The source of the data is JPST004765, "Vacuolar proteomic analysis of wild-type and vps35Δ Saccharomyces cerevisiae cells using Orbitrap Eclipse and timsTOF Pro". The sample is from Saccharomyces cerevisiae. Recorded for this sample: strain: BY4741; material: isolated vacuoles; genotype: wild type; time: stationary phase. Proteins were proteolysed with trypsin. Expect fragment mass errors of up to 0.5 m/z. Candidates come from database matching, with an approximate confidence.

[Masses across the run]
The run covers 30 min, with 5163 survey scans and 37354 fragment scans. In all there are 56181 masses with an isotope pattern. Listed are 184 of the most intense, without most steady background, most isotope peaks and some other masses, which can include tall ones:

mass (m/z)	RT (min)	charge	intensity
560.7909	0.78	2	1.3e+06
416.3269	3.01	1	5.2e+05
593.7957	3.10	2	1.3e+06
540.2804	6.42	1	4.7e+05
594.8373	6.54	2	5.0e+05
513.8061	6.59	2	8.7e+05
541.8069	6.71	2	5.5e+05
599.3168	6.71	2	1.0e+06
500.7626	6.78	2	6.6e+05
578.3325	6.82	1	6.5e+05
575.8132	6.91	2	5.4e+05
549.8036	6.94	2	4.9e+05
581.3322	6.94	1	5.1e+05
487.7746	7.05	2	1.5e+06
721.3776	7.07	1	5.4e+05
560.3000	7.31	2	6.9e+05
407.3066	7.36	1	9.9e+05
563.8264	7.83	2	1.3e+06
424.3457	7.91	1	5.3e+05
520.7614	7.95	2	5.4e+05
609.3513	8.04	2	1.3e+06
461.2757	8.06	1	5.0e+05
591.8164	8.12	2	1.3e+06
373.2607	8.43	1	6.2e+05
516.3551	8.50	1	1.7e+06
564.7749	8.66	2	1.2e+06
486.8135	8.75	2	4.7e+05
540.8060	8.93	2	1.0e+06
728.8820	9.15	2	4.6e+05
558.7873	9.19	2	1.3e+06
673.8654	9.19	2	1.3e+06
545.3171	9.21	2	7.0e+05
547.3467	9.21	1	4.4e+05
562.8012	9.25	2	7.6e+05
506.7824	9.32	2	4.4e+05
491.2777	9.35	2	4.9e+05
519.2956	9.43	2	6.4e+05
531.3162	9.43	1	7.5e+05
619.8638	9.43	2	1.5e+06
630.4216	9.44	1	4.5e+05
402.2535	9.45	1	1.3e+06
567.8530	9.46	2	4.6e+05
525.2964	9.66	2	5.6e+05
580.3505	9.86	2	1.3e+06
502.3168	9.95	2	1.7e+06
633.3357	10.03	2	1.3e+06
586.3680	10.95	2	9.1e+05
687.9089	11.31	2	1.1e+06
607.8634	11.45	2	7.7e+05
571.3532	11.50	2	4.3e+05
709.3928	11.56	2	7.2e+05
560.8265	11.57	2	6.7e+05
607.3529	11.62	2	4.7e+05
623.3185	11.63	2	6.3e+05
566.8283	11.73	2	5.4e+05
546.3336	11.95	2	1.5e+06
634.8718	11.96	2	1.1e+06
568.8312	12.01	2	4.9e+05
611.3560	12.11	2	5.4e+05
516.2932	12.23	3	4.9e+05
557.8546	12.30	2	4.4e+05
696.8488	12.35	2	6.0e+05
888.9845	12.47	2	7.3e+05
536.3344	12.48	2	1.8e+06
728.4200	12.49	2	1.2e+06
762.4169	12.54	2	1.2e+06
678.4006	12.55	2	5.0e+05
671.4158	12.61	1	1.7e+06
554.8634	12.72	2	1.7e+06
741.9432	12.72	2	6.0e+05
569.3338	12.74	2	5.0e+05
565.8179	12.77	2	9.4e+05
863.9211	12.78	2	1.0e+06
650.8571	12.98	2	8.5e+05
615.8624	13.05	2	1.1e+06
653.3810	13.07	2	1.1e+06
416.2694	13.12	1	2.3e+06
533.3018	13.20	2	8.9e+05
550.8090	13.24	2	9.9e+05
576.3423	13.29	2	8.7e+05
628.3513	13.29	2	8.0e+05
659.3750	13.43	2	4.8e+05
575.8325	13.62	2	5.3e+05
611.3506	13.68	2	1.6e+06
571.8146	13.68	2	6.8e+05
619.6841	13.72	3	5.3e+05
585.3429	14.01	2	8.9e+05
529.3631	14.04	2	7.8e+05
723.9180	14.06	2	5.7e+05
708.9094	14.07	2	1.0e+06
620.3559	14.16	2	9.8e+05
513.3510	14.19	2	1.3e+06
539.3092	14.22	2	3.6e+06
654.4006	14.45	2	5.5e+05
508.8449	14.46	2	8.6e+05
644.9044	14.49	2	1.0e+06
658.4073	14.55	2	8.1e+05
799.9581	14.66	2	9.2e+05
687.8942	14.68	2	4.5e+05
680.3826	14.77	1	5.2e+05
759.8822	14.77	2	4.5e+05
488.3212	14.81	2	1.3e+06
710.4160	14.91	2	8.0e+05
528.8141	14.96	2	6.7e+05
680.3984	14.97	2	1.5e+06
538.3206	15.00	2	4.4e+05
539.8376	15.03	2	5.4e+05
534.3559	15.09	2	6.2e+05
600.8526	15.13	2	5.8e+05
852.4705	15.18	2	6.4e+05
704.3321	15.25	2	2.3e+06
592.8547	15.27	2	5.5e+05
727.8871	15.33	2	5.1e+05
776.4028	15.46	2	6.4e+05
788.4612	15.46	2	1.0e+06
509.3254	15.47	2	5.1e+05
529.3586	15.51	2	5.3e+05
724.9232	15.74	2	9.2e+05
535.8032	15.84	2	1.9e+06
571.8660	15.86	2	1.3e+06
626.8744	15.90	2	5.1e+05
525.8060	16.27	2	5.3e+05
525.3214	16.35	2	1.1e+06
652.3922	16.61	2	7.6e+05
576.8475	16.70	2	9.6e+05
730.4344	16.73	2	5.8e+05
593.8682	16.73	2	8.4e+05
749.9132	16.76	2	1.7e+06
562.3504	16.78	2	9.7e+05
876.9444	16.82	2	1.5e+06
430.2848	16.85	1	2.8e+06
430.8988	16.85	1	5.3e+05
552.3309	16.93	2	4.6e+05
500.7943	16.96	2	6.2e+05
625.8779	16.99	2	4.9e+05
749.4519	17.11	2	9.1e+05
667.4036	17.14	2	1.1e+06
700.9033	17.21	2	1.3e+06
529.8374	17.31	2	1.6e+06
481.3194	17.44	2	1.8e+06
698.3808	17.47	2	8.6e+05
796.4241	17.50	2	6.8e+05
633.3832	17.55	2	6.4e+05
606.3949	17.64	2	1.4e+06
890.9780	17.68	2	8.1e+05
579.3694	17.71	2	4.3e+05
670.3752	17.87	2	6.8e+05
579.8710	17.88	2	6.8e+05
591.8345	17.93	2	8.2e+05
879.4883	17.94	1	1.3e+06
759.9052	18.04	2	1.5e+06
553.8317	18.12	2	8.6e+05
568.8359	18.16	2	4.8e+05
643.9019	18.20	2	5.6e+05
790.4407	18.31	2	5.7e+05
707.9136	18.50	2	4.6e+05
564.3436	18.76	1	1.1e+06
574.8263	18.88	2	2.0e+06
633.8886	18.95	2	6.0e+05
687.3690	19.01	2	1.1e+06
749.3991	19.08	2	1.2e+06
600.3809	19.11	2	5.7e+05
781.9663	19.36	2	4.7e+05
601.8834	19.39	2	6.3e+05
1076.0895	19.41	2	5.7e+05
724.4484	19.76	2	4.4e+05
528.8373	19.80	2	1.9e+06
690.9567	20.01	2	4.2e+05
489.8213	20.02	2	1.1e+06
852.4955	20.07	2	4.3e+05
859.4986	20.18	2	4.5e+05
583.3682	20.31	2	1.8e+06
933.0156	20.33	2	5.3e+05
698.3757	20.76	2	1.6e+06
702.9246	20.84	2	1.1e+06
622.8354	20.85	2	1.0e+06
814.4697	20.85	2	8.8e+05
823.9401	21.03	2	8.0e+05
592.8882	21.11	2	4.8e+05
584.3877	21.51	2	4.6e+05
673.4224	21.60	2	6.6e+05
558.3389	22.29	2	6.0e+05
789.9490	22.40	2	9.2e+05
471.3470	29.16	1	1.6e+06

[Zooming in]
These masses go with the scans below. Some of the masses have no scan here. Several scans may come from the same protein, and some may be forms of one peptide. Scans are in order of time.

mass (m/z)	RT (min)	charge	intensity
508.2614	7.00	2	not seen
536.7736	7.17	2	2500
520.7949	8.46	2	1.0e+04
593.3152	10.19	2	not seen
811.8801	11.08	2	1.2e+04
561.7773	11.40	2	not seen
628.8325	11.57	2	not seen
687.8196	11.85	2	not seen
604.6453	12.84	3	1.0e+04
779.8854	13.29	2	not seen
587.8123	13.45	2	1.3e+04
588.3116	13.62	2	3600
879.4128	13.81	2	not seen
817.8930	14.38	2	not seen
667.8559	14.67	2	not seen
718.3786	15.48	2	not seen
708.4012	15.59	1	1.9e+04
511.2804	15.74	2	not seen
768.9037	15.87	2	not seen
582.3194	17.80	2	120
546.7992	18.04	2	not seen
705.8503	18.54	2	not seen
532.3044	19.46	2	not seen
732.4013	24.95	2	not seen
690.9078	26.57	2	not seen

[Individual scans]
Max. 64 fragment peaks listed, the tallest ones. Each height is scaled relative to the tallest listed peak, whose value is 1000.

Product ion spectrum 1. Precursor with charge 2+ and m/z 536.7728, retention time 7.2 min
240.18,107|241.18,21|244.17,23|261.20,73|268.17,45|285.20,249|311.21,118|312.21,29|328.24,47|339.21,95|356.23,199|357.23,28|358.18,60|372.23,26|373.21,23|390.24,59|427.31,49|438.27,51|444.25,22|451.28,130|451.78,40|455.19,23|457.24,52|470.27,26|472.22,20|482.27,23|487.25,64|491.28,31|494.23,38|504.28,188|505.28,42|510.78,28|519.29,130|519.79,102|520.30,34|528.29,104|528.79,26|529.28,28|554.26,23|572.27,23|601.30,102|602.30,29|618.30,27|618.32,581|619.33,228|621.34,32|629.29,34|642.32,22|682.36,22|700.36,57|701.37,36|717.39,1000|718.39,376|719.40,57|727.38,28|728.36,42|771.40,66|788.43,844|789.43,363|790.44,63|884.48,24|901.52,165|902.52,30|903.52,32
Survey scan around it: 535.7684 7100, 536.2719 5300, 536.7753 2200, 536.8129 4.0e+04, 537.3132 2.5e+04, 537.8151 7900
Best match: GNLAVNNENK, probability 0.99
From: Vacuolar protein 8 (VAC8, P39968)
Explained peaks: [(261.20, "y2"), (390.24, "y3"), (504.28, "y4"), (618.32, "y5"), (717.39, "y6"), (788.43, "y7"), (901.52, "y8"), (451.28, "y8++"), (285.20, "b3"), (356.23, "b4"), (244.17, "y2-NH3"), (372.23, "y3-H2O"), (487.25, "y4-NH3"), (601.30, "y5-NH3"), (700.36, "y6-NH3"), (771.40, "y7-NH3"), (884.48, "y8-NH3"), (268.17, "b3-NH3"), (339.21, "b4-NH3"), (438.27, "b5-NH3"), (328.24, "a4"), (427.31, "a5"), (357.23, "b4 13C"), (505.28, "y4 13C"), (602.30, "y5-NH3 13C"), (619.33, "y5 13C"), (718.39, "y6 13C"), (789.43, "y7 13C"), (902.52, "y8 13C")]

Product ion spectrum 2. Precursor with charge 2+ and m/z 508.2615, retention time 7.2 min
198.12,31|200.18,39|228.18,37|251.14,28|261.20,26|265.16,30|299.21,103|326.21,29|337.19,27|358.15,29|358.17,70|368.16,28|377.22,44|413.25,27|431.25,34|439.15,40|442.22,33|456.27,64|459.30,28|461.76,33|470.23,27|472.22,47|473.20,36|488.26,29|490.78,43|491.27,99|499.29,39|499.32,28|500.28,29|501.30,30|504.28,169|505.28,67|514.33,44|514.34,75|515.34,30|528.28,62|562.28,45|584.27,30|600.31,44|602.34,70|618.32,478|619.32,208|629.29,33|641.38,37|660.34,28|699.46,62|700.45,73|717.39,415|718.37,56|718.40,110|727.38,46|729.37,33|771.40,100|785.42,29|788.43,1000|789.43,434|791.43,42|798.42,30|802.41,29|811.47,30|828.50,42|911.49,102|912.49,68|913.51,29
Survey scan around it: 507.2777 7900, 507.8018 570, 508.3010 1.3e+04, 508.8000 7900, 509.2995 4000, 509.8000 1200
Relative to scan 1, the neutral mass is about 57.02 Da lighter. The peaks in common include that scan's y2, y4, y5, y6 and y7. Shifted by that mass: that scan's b3 to 228.18 (b2 here), b4 to 299.21 (b3 here).
Best match: NLAVNNENK, probability 0.98
From: Vacuolar protein 8 (VAC8, P39968)
Explained peaks: [(261.20, "y2"), (504.28, "y4"), (618.32, "y5"), (717.39, "y6"), (788.43, "y7"), (228.18, "b2"), (299.21, "b3"), (600.31, "y5-H2O"), (699.46, "y6-H2O"), (771.40, "y7-NH3"), (200.18, "a2"), (727.38, "a7"), (505.28, "y4 13C"), (619.32, "y5 13C"), (718.37, "y6 13C"), (789.43, "y7 13C")]

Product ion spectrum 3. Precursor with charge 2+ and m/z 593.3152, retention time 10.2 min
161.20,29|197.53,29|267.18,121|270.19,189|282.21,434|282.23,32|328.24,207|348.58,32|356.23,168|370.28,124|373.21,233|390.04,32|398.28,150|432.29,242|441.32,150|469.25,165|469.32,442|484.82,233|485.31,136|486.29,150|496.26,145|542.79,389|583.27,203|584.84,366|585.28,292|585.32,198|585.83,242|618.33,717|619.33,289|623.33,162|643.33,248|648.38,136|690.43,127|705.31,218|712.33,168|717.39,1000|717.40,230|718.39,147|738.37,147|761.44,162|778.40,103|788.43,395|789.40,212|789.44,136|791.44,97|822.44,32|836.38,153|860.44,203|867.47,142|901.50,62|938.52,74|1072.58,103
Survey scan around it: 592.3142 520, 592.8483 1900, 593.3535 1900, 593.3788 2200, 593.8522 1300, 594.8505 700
Against scan 1, the neutral mass is about 113.08 Da heavier. The peaks in common include scan 1's y3, y5, y6, y7 and y8. Shifted by that mass: that scan's b3 to 398.28 (b4 here), b4 to 469.32 (b5 here).
Best match: LGNLAVNNENK, probability 0.99
From: Vacuolar protein 8 (VAC8, P39968)
Explained peaks: [(390.04, "y3"), (618.33, "y5"), (717.39, "y6"), (788.43, "y7"), (901.50, "y8"), (1072.58, "y10"), (398.28, "b4"), (469.32, "b5"), (373.21, "y3-NH3"), (486.29, "y4-H2O"), (267.18, "b3-H2O"), (778.40, "b8-H2O"), (370.28, "a4"), (441.32, "a5"), (619.33, "y5 13C"), (789.40, "y7 13C")]

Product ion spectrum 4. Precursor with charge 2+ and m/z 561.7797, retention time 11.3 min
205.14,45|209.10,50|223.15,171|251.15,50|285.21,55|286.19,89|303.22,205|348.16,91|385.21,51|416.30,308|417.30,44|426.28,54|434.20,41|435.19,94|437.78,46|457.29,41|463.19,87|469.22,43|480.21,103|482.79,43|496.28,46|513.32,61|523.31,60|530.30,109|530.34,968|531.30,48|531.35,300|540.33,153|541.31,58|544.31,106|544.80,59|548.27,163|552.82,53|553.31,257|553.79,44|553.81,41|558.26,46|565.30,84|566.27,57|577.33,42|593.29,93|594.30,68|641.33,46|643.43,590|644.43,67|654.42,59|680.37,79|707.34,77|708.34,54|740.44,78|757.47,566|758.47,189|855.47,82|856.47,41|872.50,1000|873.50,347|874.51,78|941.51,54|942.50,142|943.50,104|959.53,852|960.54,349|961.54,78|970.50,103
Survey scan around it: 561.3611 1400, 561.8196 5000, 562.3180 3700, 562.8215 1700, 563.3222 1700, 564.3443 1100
Best match: YSDNLNLQR, probability 0.99
From: Vacuolar protein 8 (VAC8, P39968)
Explained peaks: [(303.22, "y2"), (416.30, "y3"), (530.34, "y4"), (643.43, "y5"), (757.47, "y6"), (872.50, "y7"), (959.53, "y8"), (251.15, "b2"), (480.21, "b4"), (593.29, "b5"), (707.34, "b6"), (285.21, "y2-H2O"), (286.19, "y2-NH3"), (513.32, "y4-NH3"), (740.44, "y6-NH3"), (855.47, "y7-NH3"), (941.51, "y8-H2O"), (942.50, "y8-NH3"), (348.16, "b3-H2O"), (463.19, "b4-NH3"), (223.15, "a2"), (565.30, "a5"), (552.82, "p-H2O++"), (417.30, "y3 13C"), (531.30, "y4 13C"), (644.43, "y5 13C"), (758.47, "y6 13C"), (856.47, "y7-NH3 13C"), (873.50, "y7 13C"), (943.50, "y8-NH3 13C"), (960.54, "y8 13C")]

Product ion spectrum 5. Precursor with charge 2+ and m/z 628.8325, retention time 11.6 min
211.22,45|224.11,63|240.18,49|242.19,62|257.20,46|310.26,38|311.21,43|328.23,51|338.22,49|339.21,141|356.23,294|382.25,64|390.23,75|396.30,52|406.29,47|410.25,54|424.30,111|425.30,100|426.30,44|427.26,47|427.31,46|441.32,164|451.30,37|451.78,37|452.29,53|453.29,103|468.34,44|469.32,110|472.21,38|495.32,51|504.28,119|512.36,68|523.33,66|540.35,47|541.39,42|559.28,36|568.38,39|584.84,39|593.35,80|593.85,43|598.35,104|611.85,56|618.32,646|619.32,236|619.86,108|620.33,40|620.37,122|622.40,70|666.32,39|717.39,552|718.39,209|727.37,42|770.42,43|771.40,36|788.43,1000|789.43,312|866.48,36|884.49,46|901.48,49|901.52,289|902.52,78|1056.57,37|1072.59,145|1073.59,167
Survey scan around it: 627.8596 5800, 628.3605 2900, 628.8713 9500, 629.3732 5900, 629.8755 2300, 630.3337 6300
Against scan 3, the neutral mass is about 71.03 Da heavier. Shared peaks include that scan's y3, y5, y6, y7, y8 and y10. Moved by the same mass: that scan's b4 to 469.32 (b5 here), b5 to 540.35 (b6 here).
Best match: ALGNLAVNNENK, probability 0.99
From: Vacuolar protein 8 (VAC8, P39968)
Explained peaks: [(390.23, "y3"), (504.28, "y4"), (618.32, "y5"), (717.39, "y6"), (788.43, "y7"), (901.52, "y8"), (1072.59, "y10"), (593.35, "y11++"), (242.19, "b3"), (356.23, "b4"), (469.32, "b5"), (540.35, "b6"), (770.42, "y7-H2O"), (884.49, "y8-NH3"), (224.11, "b3-H2O"), (338.22, "b4-H2O"), (339.21, "b4-NH3"), (452.29, "b5-NH3"), (523.33, "b6-NH3"), (622.40, "b7-NH3"), (328.23, "a4"), (441.32, "a5"), (512.36, "a6"), (619.86, "p-H2O++"), (619.32, "y5 13C"), (718.39, "y6 13C"), (789.43, "y7 13C"), (902.52, "y8 13C")]

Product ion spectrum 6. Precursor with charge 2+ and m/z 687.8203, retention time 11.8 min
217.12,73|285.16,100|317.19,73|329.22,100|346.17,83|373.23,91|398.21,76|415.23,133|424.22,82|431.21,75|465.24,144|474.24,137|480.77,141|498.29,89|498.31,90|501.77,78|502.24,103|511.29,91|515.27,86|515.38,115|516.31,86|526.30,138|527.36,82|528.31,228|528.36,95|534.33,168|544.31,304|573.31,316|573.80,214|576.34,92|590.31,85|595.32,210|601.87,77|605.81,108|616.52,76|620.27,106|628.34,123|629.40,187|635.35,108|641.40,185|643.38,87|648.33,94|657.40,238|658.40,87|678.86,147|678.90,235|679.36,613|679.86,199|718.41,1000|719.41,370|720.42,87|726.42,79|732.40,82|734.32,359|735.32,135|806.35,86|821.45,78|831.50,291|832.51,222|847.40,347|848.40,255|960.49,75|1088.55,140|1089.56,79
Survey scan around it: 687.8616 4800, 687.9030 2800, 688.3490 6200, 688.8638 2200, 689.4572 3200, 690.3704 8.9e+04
Best match: NATGALLNM[Oxidation]THSE, probability 0.99
From: Vacuolar protein 8 (VAC8, P39968)
Explained peaks: [(620.27, "y5"), (734.32, "y6"), (847.40, "y7"), (424.22, "y7++"), (960.49, "y8"), (480.77, "y8++"), (1088.55, "y10"), (595.32, "y11++"), (415.23, "b5"), (528.31, "b6"), (641.40, "b7"), (217.12, "y2-H2O"), (398.21, "b5-NH3"), (511.29, "b6-NH3"), (678.90, "p-H2O++"), (735.32, "y6 13C"), (1089.56, "y10 13C")]

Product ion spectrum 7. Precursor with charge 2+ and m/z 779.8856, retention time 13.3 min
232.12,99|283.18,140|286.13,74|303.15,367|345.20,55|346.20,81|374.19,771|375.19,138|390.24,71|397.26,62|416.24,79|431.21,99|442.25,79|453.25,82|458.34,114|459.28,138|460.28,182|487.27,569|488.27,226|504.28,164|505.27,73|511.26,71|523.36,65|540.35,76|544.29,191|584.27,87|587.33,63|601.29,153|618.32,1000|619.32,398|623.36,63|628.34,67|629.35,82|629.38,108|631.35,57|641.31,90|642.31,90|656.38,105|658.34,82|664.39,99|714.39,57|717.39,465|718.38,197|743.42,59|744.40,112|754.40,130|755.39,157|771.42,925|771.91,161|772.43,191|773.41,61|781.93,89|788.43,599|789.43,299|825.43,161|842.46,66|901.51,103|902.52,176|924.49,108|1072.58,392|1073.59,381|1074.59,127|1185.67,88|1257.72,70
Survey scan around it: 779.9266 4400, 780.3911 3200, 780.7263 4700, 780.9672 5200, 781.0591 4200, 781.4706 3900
Against scan 5, the neutral mass is about 302.11 Da heavier. Shared peaks include scan 5's y3, y4, y5, y6, y7, y8 and y10. Shifted by that mass, divided by the ion's charge: that scan's b3 to 544.29 (b6 here), b4 to 658.34 (b7 here), b6 to 842.46 (b9 here), y11++ to 744.40 (y14++ here).
Best match: AC[Carbamidomethyl]AALGNLAVNNENK, probability 0.99
From: Vacuolar protein 8 (VAC8, P39968)
Explained peaks: [(390.24, "y3"), (504.28, "y4"), (618.32, "y5"), (717.39, "y6"), (788.43, "y7"), (901.51, "y8"), (1072.58, "y10"), (1185.67, "y11"), (664.39, "y13++"), (744.40, "y14++"), (232.12, "b2"), (303.15, "b3"), (374.19, "b4"), (487.27, "b5"), (544.29, "b6"), (658.34, "b7"), (842.46, "b9"), (601.29, "y5-NH3"), (442.25, "y8-H2O++"), (286.13, "b3-NH3"), (641.31, "b7-NH3"), (754.40, "b8-NH3"), (825.43, "b9-NH3"), (924.49, "b10-NH3"), (346.20, "a4"), (459.28, "a5"), (743.42, "a8"), (375.19, "b4 13C"), (488.27, "b5 13C"), (505.27, "y4 13C"), (619.32, "y5 13C"), (718.38, "y6 13C"), (789.43, "y7 13C")]

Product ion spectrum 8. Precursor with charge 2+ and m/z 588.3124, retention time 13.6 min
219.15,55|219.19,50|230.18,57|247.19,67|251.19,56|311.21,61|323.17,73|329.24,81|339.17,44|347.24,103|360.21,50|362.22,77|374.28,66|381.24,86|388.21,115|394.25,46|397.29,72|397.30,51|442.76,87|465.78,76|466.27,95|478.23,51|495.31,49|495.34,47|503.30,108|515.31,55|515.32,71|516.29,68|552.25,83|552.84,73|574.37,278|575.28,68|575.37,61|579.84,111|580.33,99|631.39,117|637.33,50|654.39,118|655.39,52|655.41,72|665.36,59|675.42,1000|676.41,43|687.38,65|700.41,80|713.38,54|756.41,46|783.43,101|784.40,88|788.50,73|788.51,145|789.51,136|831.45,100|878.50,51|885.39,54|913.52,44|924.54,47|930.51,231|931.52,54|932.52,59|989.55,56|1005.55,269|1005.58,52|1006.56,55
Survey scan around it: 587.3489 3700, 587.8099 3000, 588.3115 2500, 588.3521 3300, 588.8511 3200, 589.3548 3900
Best match: AVGC[Carbamidomethyl]ITNLATR, probability 0.99
From: Vacuolar protein 8 (VAC8, P39968)
Explained peaks: [(347.24, "y3"), (574.37, "y5"), (675.42, "y6"), (788.51, "y7"), (1005.55, "y9"), (503.30, "y9++"), (552.84, "y10++"), (388.21, "b4"), (930.51, "y8-H2O"), (360.21, "a4"), (329.24, "y3-H2O or y6-H2O++"), (575.28, "y5 13C"), (676.41, "y6 13C")]

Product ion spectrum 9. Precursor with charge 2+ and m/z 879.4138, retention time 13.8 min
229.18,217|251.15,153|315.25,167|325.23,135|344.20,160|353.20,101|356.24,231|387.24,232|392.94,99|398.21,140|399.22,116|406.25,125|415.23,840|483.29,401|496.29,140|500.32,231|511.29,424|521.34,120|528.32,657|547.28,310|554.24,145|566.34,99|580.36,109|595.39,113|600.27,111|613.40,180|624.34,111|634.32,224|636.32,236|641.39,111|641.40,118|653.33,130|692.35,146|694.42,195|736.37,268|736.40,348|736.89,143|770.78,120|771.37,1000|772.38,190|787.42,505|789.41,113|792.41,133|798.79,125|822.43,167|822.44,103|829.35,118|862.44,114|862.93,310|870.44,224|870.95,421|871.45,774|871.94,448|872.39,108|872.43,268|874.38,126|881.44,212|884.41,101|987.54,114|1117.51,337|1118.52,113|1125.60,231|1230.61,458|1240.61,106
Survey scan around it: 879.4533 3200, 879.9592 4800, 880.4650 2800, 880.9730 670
Against scan 6, the neutral mass is about 383.19 Da heavier. Recurring here: that scan's b5, b6 and b7. Moved by the same mass: that scan's y6 to 1117.51 (y9 here), y7 to 1230.61 (y10 here).
Best match: NATGALLNMTHSEENR, probability 0.99
From: Vacuolar protein 8 (VAC8, P39968)
Explained peaks: [(547.28, "y4"), (634.32, "y5"), (771.37, "y6"), (872.43, "y7"), (1117.51, "y9"), (1230.61, "y10"), (736.40, "y13++"), (822.43, "y15++"), (344.20, "b4"), (415.23, "b5"), (528.32, "b6"), (641.40, "b7"), (987.54, "b10"), (398.21, "b5-NH3"), (511.29, "b6-NH3"), (624.34, "b7-NH3"), (387.24, "a5"), (500.32, "a6"), (613.40, "a7"), (870.44, "p-H2O++"), (772.38, "y6 13C"), (1118.52, "y9 13C")]

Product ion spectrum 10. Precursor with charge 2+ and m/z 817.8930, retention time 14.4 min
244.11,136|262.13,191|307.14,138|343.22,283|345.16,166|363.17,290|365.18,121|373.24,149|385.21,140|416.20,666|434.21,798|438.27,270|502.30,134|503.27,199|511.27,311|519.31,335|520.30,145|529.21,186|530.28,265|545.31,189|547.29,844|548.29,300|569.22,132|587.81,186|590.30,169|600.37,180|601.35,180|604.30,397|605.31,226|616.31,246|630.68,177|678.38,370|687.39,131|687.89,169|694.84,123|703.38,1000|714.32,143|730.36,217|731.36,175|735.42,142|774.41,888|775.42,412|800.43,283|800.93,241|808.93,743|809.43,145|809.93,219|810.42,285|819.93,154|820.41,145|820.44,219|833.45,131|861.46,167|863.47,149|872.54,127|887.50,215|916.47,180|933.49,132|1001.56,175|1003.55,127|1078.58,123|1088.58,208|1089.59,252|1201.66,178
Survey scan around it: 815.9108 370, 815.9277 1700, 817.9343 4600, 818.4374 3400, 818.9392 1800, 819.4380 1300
Best match: C[Carbamidomethyl]TTALSNIAVDEANR, probability 0.99
From: Vacuolar protein 8 (VAC8, P39968)
Explained peaks: [(604.30, "y5"), (703.38, "y6"), (774.41, "y7"), (887.50, "y8"), (1001.56, "y9"), (1088.58, "y10"), (1201.66, "y11"), (601.35, "y11++"), (687.39, "y13++"), (262.13, "b2"), (363.17, "b3"), (434.21, "b4"), (547.29, "b5"), (861.46, "b8"), (343.22, "y3-NH3"), (678.38, "y13-H2O++"), (244.11, "b2-H2O"), (345.16, "b3-H2O"), (416.20, "b4-H2O"), (529.21, "b5-H2O"), (616.31, "b6-H2O"), (730.36, "b7-H2O"), (519.31, "a5"), (833.45, "a8"), (1003.55, "a10"), (808.93, "p-H2O++"), (548.29, "b5 13C"), (775.42, "y7 13C")]

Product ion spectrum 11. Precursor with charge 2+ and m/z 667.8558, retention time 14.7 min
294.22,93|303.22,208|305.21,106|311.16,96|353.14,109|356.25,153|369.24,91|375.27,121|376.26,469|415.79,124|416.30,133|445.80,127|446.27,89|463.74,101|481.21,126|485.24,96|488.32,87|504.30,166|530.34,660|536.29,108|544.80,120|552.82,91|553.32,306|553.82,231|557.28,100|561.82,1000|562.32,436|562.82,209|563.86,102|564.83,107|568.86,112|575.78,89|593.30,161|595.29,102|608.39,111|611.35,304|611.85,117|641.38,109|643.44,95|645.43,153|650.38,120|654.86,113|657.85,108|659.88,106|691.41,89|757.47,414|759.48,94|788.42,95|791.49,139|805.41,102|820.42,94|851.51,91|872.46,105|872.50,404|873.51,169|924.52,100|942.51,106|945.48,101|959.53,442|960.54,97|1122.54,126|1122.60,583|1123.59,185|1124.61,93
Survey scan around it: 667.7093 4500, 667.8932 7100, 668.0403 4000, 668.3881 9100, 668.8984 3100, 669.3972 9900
Compared with scan 4, the neutral mass is about 212.15 Da heavier. Recurring here: that scan's y2, y3, y4, y5, y6, y7 and y8. Shifted by that mass: that scan's b5 to 805.41 (b7 here).
Best match: LVYSDNLNLQR, probability 0.99
From: Vacuolar protein 8 (VAC8, P39968)
Explained peaks: [(303.22, "y2"), (416.30, "y3"), (530.34, "y4"), (643.44, "y5"), (757.47, "y6"), (872.50, "y7"), (959.53, "y8"), (1122.60, "y9"), (561.82, "y9++"), (611.35, "y10++"), (376.26, "b3"), (805.41, "b7"), (942.51, "y8-NH3"), (788.42, "b7-NH3"), (873.51, "y7 13C"), (960.54, "y8 13C"), (1123.59, "y9 13C")]

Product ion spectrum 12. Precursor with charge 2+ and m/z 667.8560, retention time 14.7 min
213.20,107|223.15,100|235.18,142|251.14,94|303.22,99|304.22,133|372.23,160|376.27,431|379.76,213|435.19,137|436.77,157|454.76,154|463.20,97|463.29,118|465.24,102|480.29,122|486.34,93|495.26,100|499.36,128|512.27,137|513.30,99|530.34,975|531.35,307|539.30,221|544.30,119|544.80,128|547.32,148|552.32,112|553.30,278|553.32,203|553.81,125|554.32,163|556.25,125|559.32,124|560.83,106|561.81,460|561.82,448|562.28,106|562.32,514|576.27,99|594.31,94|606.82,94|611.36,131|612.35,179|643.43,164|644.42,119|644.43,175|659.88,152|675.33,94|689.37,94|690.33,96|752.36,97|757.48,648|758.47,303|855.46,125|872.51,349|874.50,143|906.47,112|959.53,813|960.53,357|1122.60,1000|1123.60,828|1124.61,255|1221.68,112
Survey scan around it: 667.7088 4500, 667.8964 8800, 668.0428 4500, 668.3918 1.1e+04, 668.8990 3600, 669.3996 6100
The same precursor as scan 11 and at about the same time. The peaks in common include scan 11's y4, y5, y6, y7, y8, y9, y9++ and y10++.
Best match: LVYSDNLNLQR, probability 0.99
From: Vacuolar protein 8 (VAC8, P39968)
Explained peaks: [(303.22, "y2"), (530.34, "y4"), (643.43, "y5"), (757.48, "y6"), (872.51, "y7"), (436.77, "y7++"), (959.53, "y8"), (480.29, "y8++"), (1122.60, "y9"), (561.81, "y9++"), (1221.68, "y10"), (611.36, "y10++"), (213.20, "b2"), (376.27, "b3"), (463.29, "b4"), (512.27, "y4-H2O"), (855.46, "y7-NH3"), (675.33, "b6-NH3"), (531.35, "y4 13C"), (758.47, "y6 13C"), (960.53, "y8 13C"), (1123.60, "y9 13C")]

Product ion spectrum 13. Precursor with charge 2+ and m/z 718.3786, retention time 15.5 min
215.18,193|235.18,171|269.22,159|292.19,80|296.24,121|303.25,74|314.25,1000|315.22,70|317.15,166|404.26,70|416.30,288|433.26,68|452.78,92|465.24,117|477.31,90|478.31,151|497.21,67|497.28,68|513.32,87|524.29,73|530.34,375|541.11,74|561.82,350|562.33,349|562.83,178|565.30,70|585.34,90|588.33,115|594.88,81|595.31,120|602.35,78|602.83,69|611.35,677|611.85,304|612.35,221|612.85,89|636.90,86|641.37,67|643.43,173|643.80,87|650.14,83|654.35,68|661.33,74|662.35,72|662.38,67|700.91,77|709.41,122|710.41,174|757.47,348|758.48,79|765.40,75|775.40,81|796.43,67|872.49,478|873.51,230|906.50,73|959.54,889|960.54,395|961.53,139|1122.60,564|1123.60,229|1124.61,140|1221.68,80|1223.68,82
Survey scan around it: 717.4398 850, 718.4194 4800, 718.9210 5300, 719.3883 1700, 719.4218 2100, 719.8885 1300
Compared with scan 12, the neutral mass is about 101.05 Da heavier. The peaks in common include that scan's y5, y6, y7, y8, y9, y9++, y10 and y10++. Shifted by that mass: scan 12's b2 to 314.25 (b3 here), b3 to 477.31 (b4 here).
Best match: TLVYSDNLNLQR, probability 0.99
From: Vacuolar protein 8 (VAC8, P39968)
Explained peaks: [(303.25, "y2"), (416.30, "y3"), (530.34, "y4"), (643.43, "y5"), (757.47, "y6"), (872.49, "y7"), (959.54, "y8"), (1122.60, "y9"), (561.82, "y9++"), (1221.68, "y10"), (611.35, "y10++"), (215.18, "b2"), (314.25, "b3"), (477.31, "b4"), (906.50, "b8"), (513.32, "y4-NH3"), (602.35, "y10-H2O++"), (296.24, "b3-H2O"), (661.33, "b6-H2O"), (775.40, "b7-H2O"), (765.40, "a7"), (709.41, "p-H2O++"), (758.48, "y6 13C"), (873.51, "y7 13C"), (960.54, "y8 13C"), (1123.60, "y9 13C")]

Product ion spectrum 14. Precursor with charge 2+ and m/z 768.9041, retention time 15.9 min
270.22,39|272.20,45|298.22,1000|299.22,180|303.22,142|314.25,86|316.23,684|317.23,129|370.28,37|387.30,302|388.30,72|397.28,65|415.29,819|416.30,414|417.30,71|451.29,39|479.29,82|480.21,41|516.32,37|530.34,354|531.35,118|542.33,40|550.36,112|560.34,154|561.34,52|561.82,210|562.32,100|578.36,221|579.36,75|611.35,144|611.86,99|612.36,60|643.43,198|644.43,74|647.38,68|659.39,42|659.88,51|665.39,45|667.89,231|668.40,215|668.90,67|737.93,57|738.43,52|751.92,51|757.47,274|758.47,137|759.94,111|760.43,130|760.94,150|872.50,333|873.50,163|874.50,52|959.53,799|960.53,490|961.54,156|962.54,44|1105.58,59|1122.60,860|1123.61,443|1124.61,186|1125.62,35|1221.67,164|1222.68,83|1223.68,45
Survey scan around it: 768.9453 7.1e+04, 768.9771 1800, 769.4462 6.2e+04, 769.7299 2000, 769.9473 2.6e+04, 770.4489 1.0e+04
Against scan 13, this peptide measures about 101.05 Da heavier. Shared peaks include scan 13's y5, y6, y7, y8, y9, y9++, y10 and y10++. Shifted by that mass: that scan's b2 to 316.23 (b3 here), b3 to 415.29 (b4 here), b4 to 578.36 (b5 here).
Best match: TTLVYSDNLNLQR, probability 0.99
From: Vacuolar protein 8 (VAC8, P39968)
Explained peaks: [(303.22, "y2"), (416.30, "y3"), (530.34, "y4"), (643.43, "y5"), (757.47, "y6"), (872.50, "y7"), (959.53, "y8"), (1122.60, "y9"), (561.82, "y9++"), (1221.67, "y10"), (611.35, "y10++"), (667.89, "y11++"), (316.23, "b3"), (415.29, "b4"), (578.36, "b5"), (665.39, "b6"), (1105.58, "y9-NH3"), (298.22, "b3-H2O"), (397.28, "b4-H2O"), (560.34, "b5-H2O"), (647.38, "b6-H2O"), (387.30, "a4"), (550.36, "a5"), (759.94, "p-H2O++"), (417.30, "y3 13C"), (531.35, "y4 13C"), (579.36, "b5 13C"), (644.43, "y5 13C"), (758.47, "y6 13C"), (873.50, "y7 13C"), (960.53, "y8 13C"), (1123.61, "y9 13C"), (1222.68, "y10 13C")]

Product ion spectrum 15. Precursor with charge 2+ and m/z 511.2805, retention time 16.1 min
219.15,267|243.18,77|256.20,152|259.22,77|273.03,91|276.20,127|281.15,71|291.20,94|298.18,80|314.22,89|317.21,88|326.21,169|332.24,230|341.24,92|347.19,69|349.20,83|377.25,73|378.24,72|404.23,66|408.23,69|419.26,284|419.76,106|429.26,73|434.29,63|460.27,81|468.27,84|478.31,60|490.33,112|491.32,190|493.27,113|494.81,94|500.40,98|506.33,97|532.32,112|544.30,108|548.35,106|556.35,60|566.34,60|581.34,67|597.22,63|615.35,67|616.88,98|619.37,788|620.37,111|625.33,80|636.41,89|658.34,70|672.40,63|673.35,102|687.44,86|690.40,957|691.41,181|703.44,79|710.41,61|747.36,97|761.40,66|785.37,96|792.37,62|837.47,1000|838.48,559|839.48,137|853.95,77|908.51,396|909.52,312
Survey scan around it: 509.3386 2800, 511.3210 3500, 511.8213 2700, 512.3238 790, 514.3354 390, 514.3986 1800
Best match: LAFAEITEK, probability 0.99
From: Vacuolar protein 8 (VAC8, P39968)
Explained peaks: [(276.20, "y2"), (377.25, "y3"), (490.33, "y4"), (619.37, "y5"), (690.40, "y6"), (837.47, "y7"), (419.26, "y7++"), (908.51, "y8"), (332.24, "b3"), (532.32, "b5"), (259.22, "y2-NH3"), (672.40, "y6-H2O"), (673.35, "y6-NH3"), (314.22, "b3-H2O"), (620.37, "y5 13C"), (691.41, "y6 13C"), (838.48, "y7 13C")]

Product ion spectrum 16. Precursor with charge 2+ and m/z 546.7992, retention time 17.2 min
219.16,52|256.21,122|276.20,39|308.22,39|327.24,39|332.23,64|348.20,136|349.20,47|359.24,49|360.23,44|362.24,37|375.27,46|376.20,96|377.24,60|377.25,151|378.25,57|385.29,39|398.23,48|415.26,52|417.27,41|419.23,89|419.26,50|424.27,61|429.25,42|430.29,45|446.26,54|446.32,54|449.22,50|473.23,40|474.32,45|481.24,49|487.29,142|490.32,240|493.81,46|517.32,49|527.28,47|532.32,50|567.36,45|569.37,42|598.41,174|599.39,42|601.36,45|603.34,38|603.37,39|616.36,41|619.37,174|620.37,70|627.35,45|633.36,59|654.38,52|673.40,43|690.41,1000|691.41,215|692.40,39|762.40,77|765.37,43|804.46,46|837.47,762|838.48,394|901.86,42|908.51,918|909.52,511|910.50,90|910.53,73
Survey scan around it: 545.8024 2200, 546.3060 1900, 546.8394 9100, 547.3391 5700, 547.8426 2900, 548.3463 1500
Against scan 15, the neutral mass is about 71.04 Da heavier. Recurring here: that scan's y2, y3, y4, y5, y6, y7, y7++ and y8. Moved by the same mass: scan 15's b5 to 603.37 (b6 here).
Best match: ALAFAEITEK, probability 0.99
From: Vacuolar protein 8 (VAC8, P39968)
Explained peaks: [(276.20, "y2"), (377.25, "y3"), (490.32, "y4"), (619.37, "y5"), (690.41, "y6"), (837.47, "y7"), (419.23, "y7++"), (908.51, "y8"), (256.21, "b3"), (474.32, "b5"), (603.37, "b6"), (359.24, "y3-H2O"), (601.36, "y5-H2O"), (673.40, "y6-NH3"), (385.29, "b4-H2O"), (375.27, "a4"), (620.37, "y5 13C"), (691.41, "y6 13C"), (838.48, "y7 13C"), (909.52, "y8 13C")]

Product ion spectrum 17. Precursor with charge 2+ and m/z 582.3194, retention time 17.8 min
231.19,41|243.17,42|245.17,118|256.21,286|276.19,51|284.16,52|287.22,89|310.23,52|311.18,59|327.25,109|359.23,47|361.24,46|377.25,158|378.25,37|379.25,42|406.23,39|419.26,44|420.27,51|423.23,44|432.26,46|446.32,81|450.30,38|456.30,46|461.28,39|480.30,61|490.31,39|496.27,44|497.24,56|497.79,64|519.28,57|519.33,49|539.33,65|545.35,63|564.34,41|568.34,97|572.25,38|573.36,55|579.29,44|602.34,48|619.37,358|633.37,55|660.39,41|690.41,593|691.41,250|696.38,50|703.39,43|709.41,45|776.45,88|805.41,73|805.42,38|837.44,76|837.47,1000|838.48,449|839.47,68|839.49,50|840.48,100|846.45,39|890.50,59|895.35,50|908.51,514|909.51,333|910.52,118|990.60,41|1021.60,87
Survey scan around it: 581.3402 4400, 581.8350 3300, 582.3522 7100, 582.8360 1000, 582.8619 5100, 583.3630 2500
Compared with scan 16, this peptide measures about 71.04 Da heavier. The peaks in common include scan 16's y2, y3, y4, y5, y6, y7, y7++ and y8. Moved by the same mass: that scan's b3 to 327.25 (b4 here), b5 to 545.35 (b6 here).
Best match: AALAFAEITEK, probability 0.99
From: Vacuolar protein 8 (VAC8, P39968)
Explained peaks: [(276.19, "y2"), (377.25, "y3"), (490.31, "y4"), (619.37, "y5"), (690.41, "y6"), (837.47, "y7"), (419.26, "y7++"), (908.51, "y8"), (1021.60, "y9"), (256.21, "b3"), (327.25, "b4"), (545.35, "b6"), (359.23, "y3-H2O"), (602.34, "y5-NH3"), (890.50, "y8-H2O"), (456.30, "b5-H2O"), (573.36, "p-H2O++"), (378.25, "y3 13C"), (691.41, "y6 13C"), (838.48, "y7 13C"), (909.51, "y8 13C")]

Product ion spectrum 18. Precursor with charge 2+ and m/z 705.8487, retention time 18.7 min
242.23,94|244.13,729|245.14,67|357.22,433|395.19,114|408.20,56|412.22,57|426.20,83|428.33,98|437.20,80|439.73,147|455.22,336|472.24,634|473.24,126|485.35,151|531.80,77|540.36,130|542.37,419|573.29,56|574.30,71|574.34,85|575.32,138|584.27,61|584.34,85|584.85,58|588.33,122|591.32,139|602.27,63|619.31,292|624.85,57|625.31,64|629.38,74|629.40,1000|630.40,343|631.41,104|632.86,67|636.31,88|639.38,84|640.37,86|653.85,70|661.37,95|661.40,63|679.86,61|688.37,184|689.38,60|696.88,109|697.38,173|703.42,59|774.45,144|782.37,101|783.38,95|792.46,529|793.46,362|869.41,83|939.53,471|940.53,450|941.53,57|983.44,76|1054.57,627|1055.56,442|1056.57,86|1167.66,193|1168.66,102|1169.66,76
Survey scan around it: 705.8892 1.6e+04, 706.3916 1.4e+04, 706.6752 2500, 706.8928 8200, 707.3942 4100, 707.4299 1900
Best match: DQLDFYSGGPLKA, probability 0.99
From: Vacuolar protein 8 (VAC8, P39968)
Explained peaks: [(428.33, "y4"), (485.35, "y5"), (542.37, "y6"), (629.40, "y7"), (792.46, "y8"), (939.53, "y9"), (1054.57, "y10"), (1167.66, "y11"), (584.34, "y11++"), (244.13, "b2"), (357.22, "b3"), (472.24, "b4"), (619.31, "b5"), (782.37, "b6"), (869.41, "b7"), (983.44, "b9"), (661.37, "b12++"), (774.45, "y8-H2O"), (575.32, "y11-H2O++"), (639.38, "y12-H2O++"), (455.22, "b4-NH3"), (602.27, "b5-NH3"), (591.32, "a5"), (696.88, "p-H2O++"), (473.24, "b4 13C"), (630.40, "y7 13C"), (1055.56, "y10 13C"), (1168.66, "y11 13C")]

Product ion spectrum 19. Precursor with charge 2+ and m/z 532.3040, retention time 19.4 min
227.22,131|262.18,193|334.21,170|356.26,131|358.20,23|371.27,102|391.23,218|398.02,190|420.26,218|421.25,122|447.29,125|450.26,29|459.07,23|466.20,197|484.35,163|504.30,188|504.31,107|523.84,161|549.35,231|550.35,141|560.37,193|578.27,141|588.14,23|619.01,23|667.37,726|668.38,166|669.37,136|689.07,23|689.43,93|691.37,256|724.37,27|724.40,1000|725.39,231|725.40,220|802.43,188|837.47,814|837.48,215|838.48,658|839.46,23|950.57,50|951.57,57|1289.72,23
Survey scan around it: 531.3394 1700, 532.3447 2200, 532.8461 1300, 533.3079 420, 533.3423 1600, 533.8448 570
Best match: LLLGYLEDK, probability 0.99
From: Vacuolar protein 8 (VAC8, P39968)
Explained peaks: [(262.18, "y2"), (391.23, "y3"), (504.30, "y4"), (667.37, "y5"), (334.21, "y5++"), (724.40, "y6"), (837.47, "y7"), (950.57, "y8"), (227.22, "b2"), (560.37, "b5"), (802.43, "b7"), (668.38, "y5 13C"), (725.39, "y6 13C")]

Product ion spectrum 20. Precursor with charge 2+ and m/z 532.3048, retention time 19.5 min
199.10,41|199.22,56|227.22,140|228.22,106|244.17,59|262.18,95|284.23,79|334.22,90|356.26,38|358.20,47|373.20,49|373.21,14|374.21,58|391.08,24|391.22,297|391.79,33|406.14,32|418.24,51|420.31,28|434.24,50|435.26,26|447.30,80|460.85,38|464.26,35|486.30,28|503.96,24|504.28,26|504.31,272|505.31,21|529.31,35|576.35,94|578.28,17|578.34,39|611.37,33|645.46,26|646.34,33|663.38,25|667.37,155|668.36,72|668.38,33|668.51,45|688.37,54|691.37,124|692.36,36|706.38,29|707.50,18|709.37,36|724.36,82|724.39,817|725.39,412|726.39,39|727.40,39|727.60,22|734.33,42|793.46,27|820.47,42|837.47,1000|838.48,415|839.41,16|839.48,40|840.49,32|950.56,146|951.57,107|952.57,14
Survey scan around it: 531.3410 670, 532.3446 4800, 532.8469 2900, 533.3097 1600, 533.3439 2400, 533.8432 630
Same precursor as scan 19 and at about the same time. The peaks in common include that scan's y2, y3, y4, y5, y5++, y6, y7 and y8.
Best match: LLLGYLEDK, probability 0.99
From: Vacuolar protein 8 (VAC8, P39968)
Explained peaks: [(262.18, "y2"), (391.22, "y3"), (504.31, "y4"), (667.37, "y5"), (334.22, "y5++"), (724.39, "y6"), (837.47, "y7"), (950.56, "y8"), (227.22, "b2"), (373.20, "y3-H2O"), (374.21, "y3-NH3"), (486.30, "y4-H2O"), (706.38, "y6-H2O"), (820.47, "y7-NH3"), (199.22, "a2"), (645.46, "a6"), (505.31, "y4 13C"), (668.36, "y5 13C"), (725.39, "y6 13C"), (838.48, "y7 13C"), (951.57, "y8 13C")]

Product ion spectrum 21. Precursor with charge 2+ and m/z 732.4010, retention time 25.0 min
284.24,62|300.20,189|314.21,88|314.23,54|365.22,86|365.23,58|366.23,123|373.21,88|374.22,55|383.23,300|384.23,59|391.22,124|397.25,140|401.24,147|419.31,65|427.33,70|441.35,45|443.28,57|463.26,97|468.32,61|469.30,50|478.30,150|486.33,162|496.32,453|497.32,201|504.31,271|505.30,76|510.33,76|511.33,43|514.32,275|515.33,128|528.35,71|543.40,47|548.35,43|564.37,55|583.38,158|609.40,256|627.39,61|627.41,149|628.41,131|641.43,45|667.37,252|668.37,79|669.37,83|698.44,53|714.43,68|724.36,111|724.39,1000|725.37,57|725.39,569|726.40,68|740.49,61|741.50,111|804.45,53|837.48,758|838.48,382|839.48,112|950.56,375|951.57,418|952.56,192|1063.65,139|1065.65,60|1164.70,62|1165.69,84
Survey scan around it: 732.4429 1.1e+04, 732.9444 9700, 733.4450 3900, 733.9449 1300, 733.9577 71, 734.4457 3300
Relative to scan 20, this peptide measures about 400.19 Da heavier. Shared peaks include that scan's y3, y4, y5, y6, y7 and y8. Shifted by that mass: scan 20's b2 to 627.41 (b6 here).
Best match: EAVTLLLGYLEDK, probability 0.99
From: Vacuolar protein 8 (VAC8, P39968)
Explained peaks: [(391.22, "y3"), (504.31, "y4"), (667.37, "y5"), (724.39, "y6"), (837.48, "y7"), (419.31, "y7++"), (950.56, "y8"), (1063.65, "y9"), (1164.70, "y10"), (300.20, "b3"), (401.24, "b4"), (514.32, "b5"), (627.41, "b6"), (740.49, "b7"), (383.23, "b4-H2O"), (496.32, "b5-H2O"), (609.40, "b6-H2O"), (373.21, "a4 or y3-H2O"), (486.33, "a5 or y4-H2O"), (497.32, "b5-H2O 13C"), (505.30, "y4 13C"), (515.33, "b5 13C"), (668.37, "y5 13C"), (725.37, "y6 13C"), (838.48, "y7 13C")]

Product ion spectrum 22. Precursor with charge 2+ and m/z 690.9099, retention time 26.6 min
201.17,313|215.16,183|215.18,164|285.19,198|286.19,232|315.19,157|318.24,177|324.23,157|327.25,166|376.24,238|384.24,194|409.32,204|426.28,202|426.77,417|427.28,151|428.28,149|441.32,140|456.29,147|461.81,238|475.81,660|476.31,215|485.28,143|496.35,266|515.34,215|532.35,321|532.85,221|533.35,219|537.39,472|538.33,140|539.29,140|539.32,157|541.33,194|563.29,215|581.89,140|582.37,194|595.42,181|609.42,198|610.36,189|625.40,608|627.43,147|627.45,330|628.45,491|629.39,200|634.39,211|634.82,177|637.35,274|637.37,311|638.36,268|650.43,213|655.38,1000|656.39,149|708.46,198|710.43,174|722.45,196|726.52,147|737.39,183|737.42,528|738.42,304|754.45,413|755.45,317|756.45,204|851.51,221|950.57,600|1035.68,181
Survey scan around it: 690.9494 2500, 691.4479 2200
Best match: ELVNAGAVPVLVSL, probability 0.90
From: Vacuolar protein 8 (VAC8, P39968)
Explained peaks: [(318.24, "y3"), (627.45, "y6"), (726.52, "y7"), (456.29, "b4"), (655.38, "b7"), (754.45, "b8"), (851.51, "b9"), (950.57, "b10"), (201.17, "y2-H2O"), (609.42, "y6-H2O"), (708.46, "y7-H2O"), (324.23, "b3-H2O"), (637.37, "b7-H2O"), (737.42, "b8-NH3"), (215.16, "a2"), (1035.68, "a11"), (656.39, "b7 13C"), (738.42, "b8-NH3 13C")]

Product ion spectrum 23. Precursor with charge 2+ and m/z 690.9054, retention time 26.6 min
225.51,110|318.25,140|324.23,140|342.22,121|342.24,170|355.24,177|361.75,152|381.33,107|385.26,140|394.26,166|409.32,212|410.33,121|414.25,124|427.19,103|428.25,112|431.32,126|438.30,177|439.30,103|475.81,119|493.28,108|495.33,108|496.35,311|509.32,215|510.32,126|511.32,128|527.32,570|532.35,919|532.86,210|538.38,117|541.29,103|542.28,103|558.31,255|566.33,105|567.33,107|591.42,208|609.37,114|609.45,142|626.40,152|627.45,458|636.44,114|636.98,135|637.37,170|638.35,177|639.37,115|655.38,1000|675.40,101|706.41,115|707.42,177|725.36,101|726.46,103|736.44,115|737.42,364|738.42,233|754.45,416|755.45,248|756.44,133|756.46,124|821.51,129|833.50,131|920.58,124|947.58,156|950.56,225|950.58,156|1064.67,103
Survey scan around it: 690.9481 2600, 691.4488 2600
The same precursor as scan 22 and at about the same time. Shared peaks include that scan's b7, b8, b10, y3 and y6.
Best match: ELVNAGAVPVLVSL, probability 0.90
From: Vacuolar protein 8 (VAC8, P39968)
Explained peaks: [(318.25, "y3"), (431.32, "y4"), (627.45, "y6"), (342.24, "b3"), (527.32, "b5"), (655.38, "b7"), (754.45, "b8"), (950.56, "b10"), (609.45, "y6-H2O"), (324.23, "b3-H2O"), (438.30, "b4-H2O"), (509.32, "b5-H2O"), (566.33, "b6-H2O"), (567.33, "b6-NH3"), (637.37, "b7-H2O"), (638.35, "b7-NH3"), (736.44, "b8-H2O"), (737.42, "b8-NH3"), (833.50, "b9-H2O"), (428.25, "a4"), (726.46, "y7 or a8"), (755.45, "b8 13C")]

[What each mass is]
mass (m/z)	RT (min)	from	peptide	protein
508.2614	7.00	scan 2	NLAVNNENK	VAC8
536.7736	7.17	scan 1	GNLAVNNENK	VAC8
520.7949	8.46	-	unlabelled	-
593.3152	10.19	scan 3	LGNLAVNNENK	VAC8
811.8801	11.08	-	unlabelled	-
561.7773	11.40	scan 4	YSDNLNLQR	VAC8
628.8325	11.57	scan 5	ALGNLAVNNENK	VAC8
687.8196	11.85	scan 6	NATGALLNM[Oxidation]THSE	VAC8
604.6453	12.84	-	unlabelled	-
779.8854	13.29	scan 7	AC[Carbamidomethyl]AALGNLAVNNENK	VAC8
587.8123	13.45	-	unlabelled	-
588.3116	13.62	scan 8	AVGC[Carbamidomethyl]ITNLATR	VAC8
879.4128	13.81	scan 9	NATGALLNMTHSEENR	VAC8
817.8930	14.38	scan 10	C[Carbamidomethyl]TTALSNIAVDEANR	VAC8
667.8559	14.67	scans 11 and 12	LVYSDNLNLQR	VAC8
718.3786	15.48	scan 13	TLVYSDNLNLQR	VAC8
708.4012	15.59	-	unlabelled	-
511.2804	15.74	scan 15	LAFAEITEK	VAC8
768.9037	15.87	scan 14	TTLVYSDNLNLQR	VAC8
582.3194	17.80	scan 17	AALAFAEITEK	VAC8
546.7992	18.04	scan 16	ALAFAEITEK	VAC8
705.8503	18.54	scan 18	DQLDFYSGGPLKA	VAC8
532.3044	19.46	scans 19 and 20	LLLGYLEDK	VAC8
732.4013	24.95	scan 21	EAVTLLLGYLEDK	VAC8
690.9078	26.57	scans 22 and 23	ELVNAGAVPVLVSL	VAC8

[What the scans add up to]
- Scans 1, 2, 3, 4, 5, 6, 7, 8, 9, 10, 11, 12, 13, 14, 15, 16, 17, 18, 19, 20, 21, 22 and 23: 20 peptides of Vacuolar protein 8 (VAC8, P39968). These scans cover residues 26-51, 53-65, 67-77, 105-119, 146-156, 186-201, 203-216 and 228-242 of its 578 residues.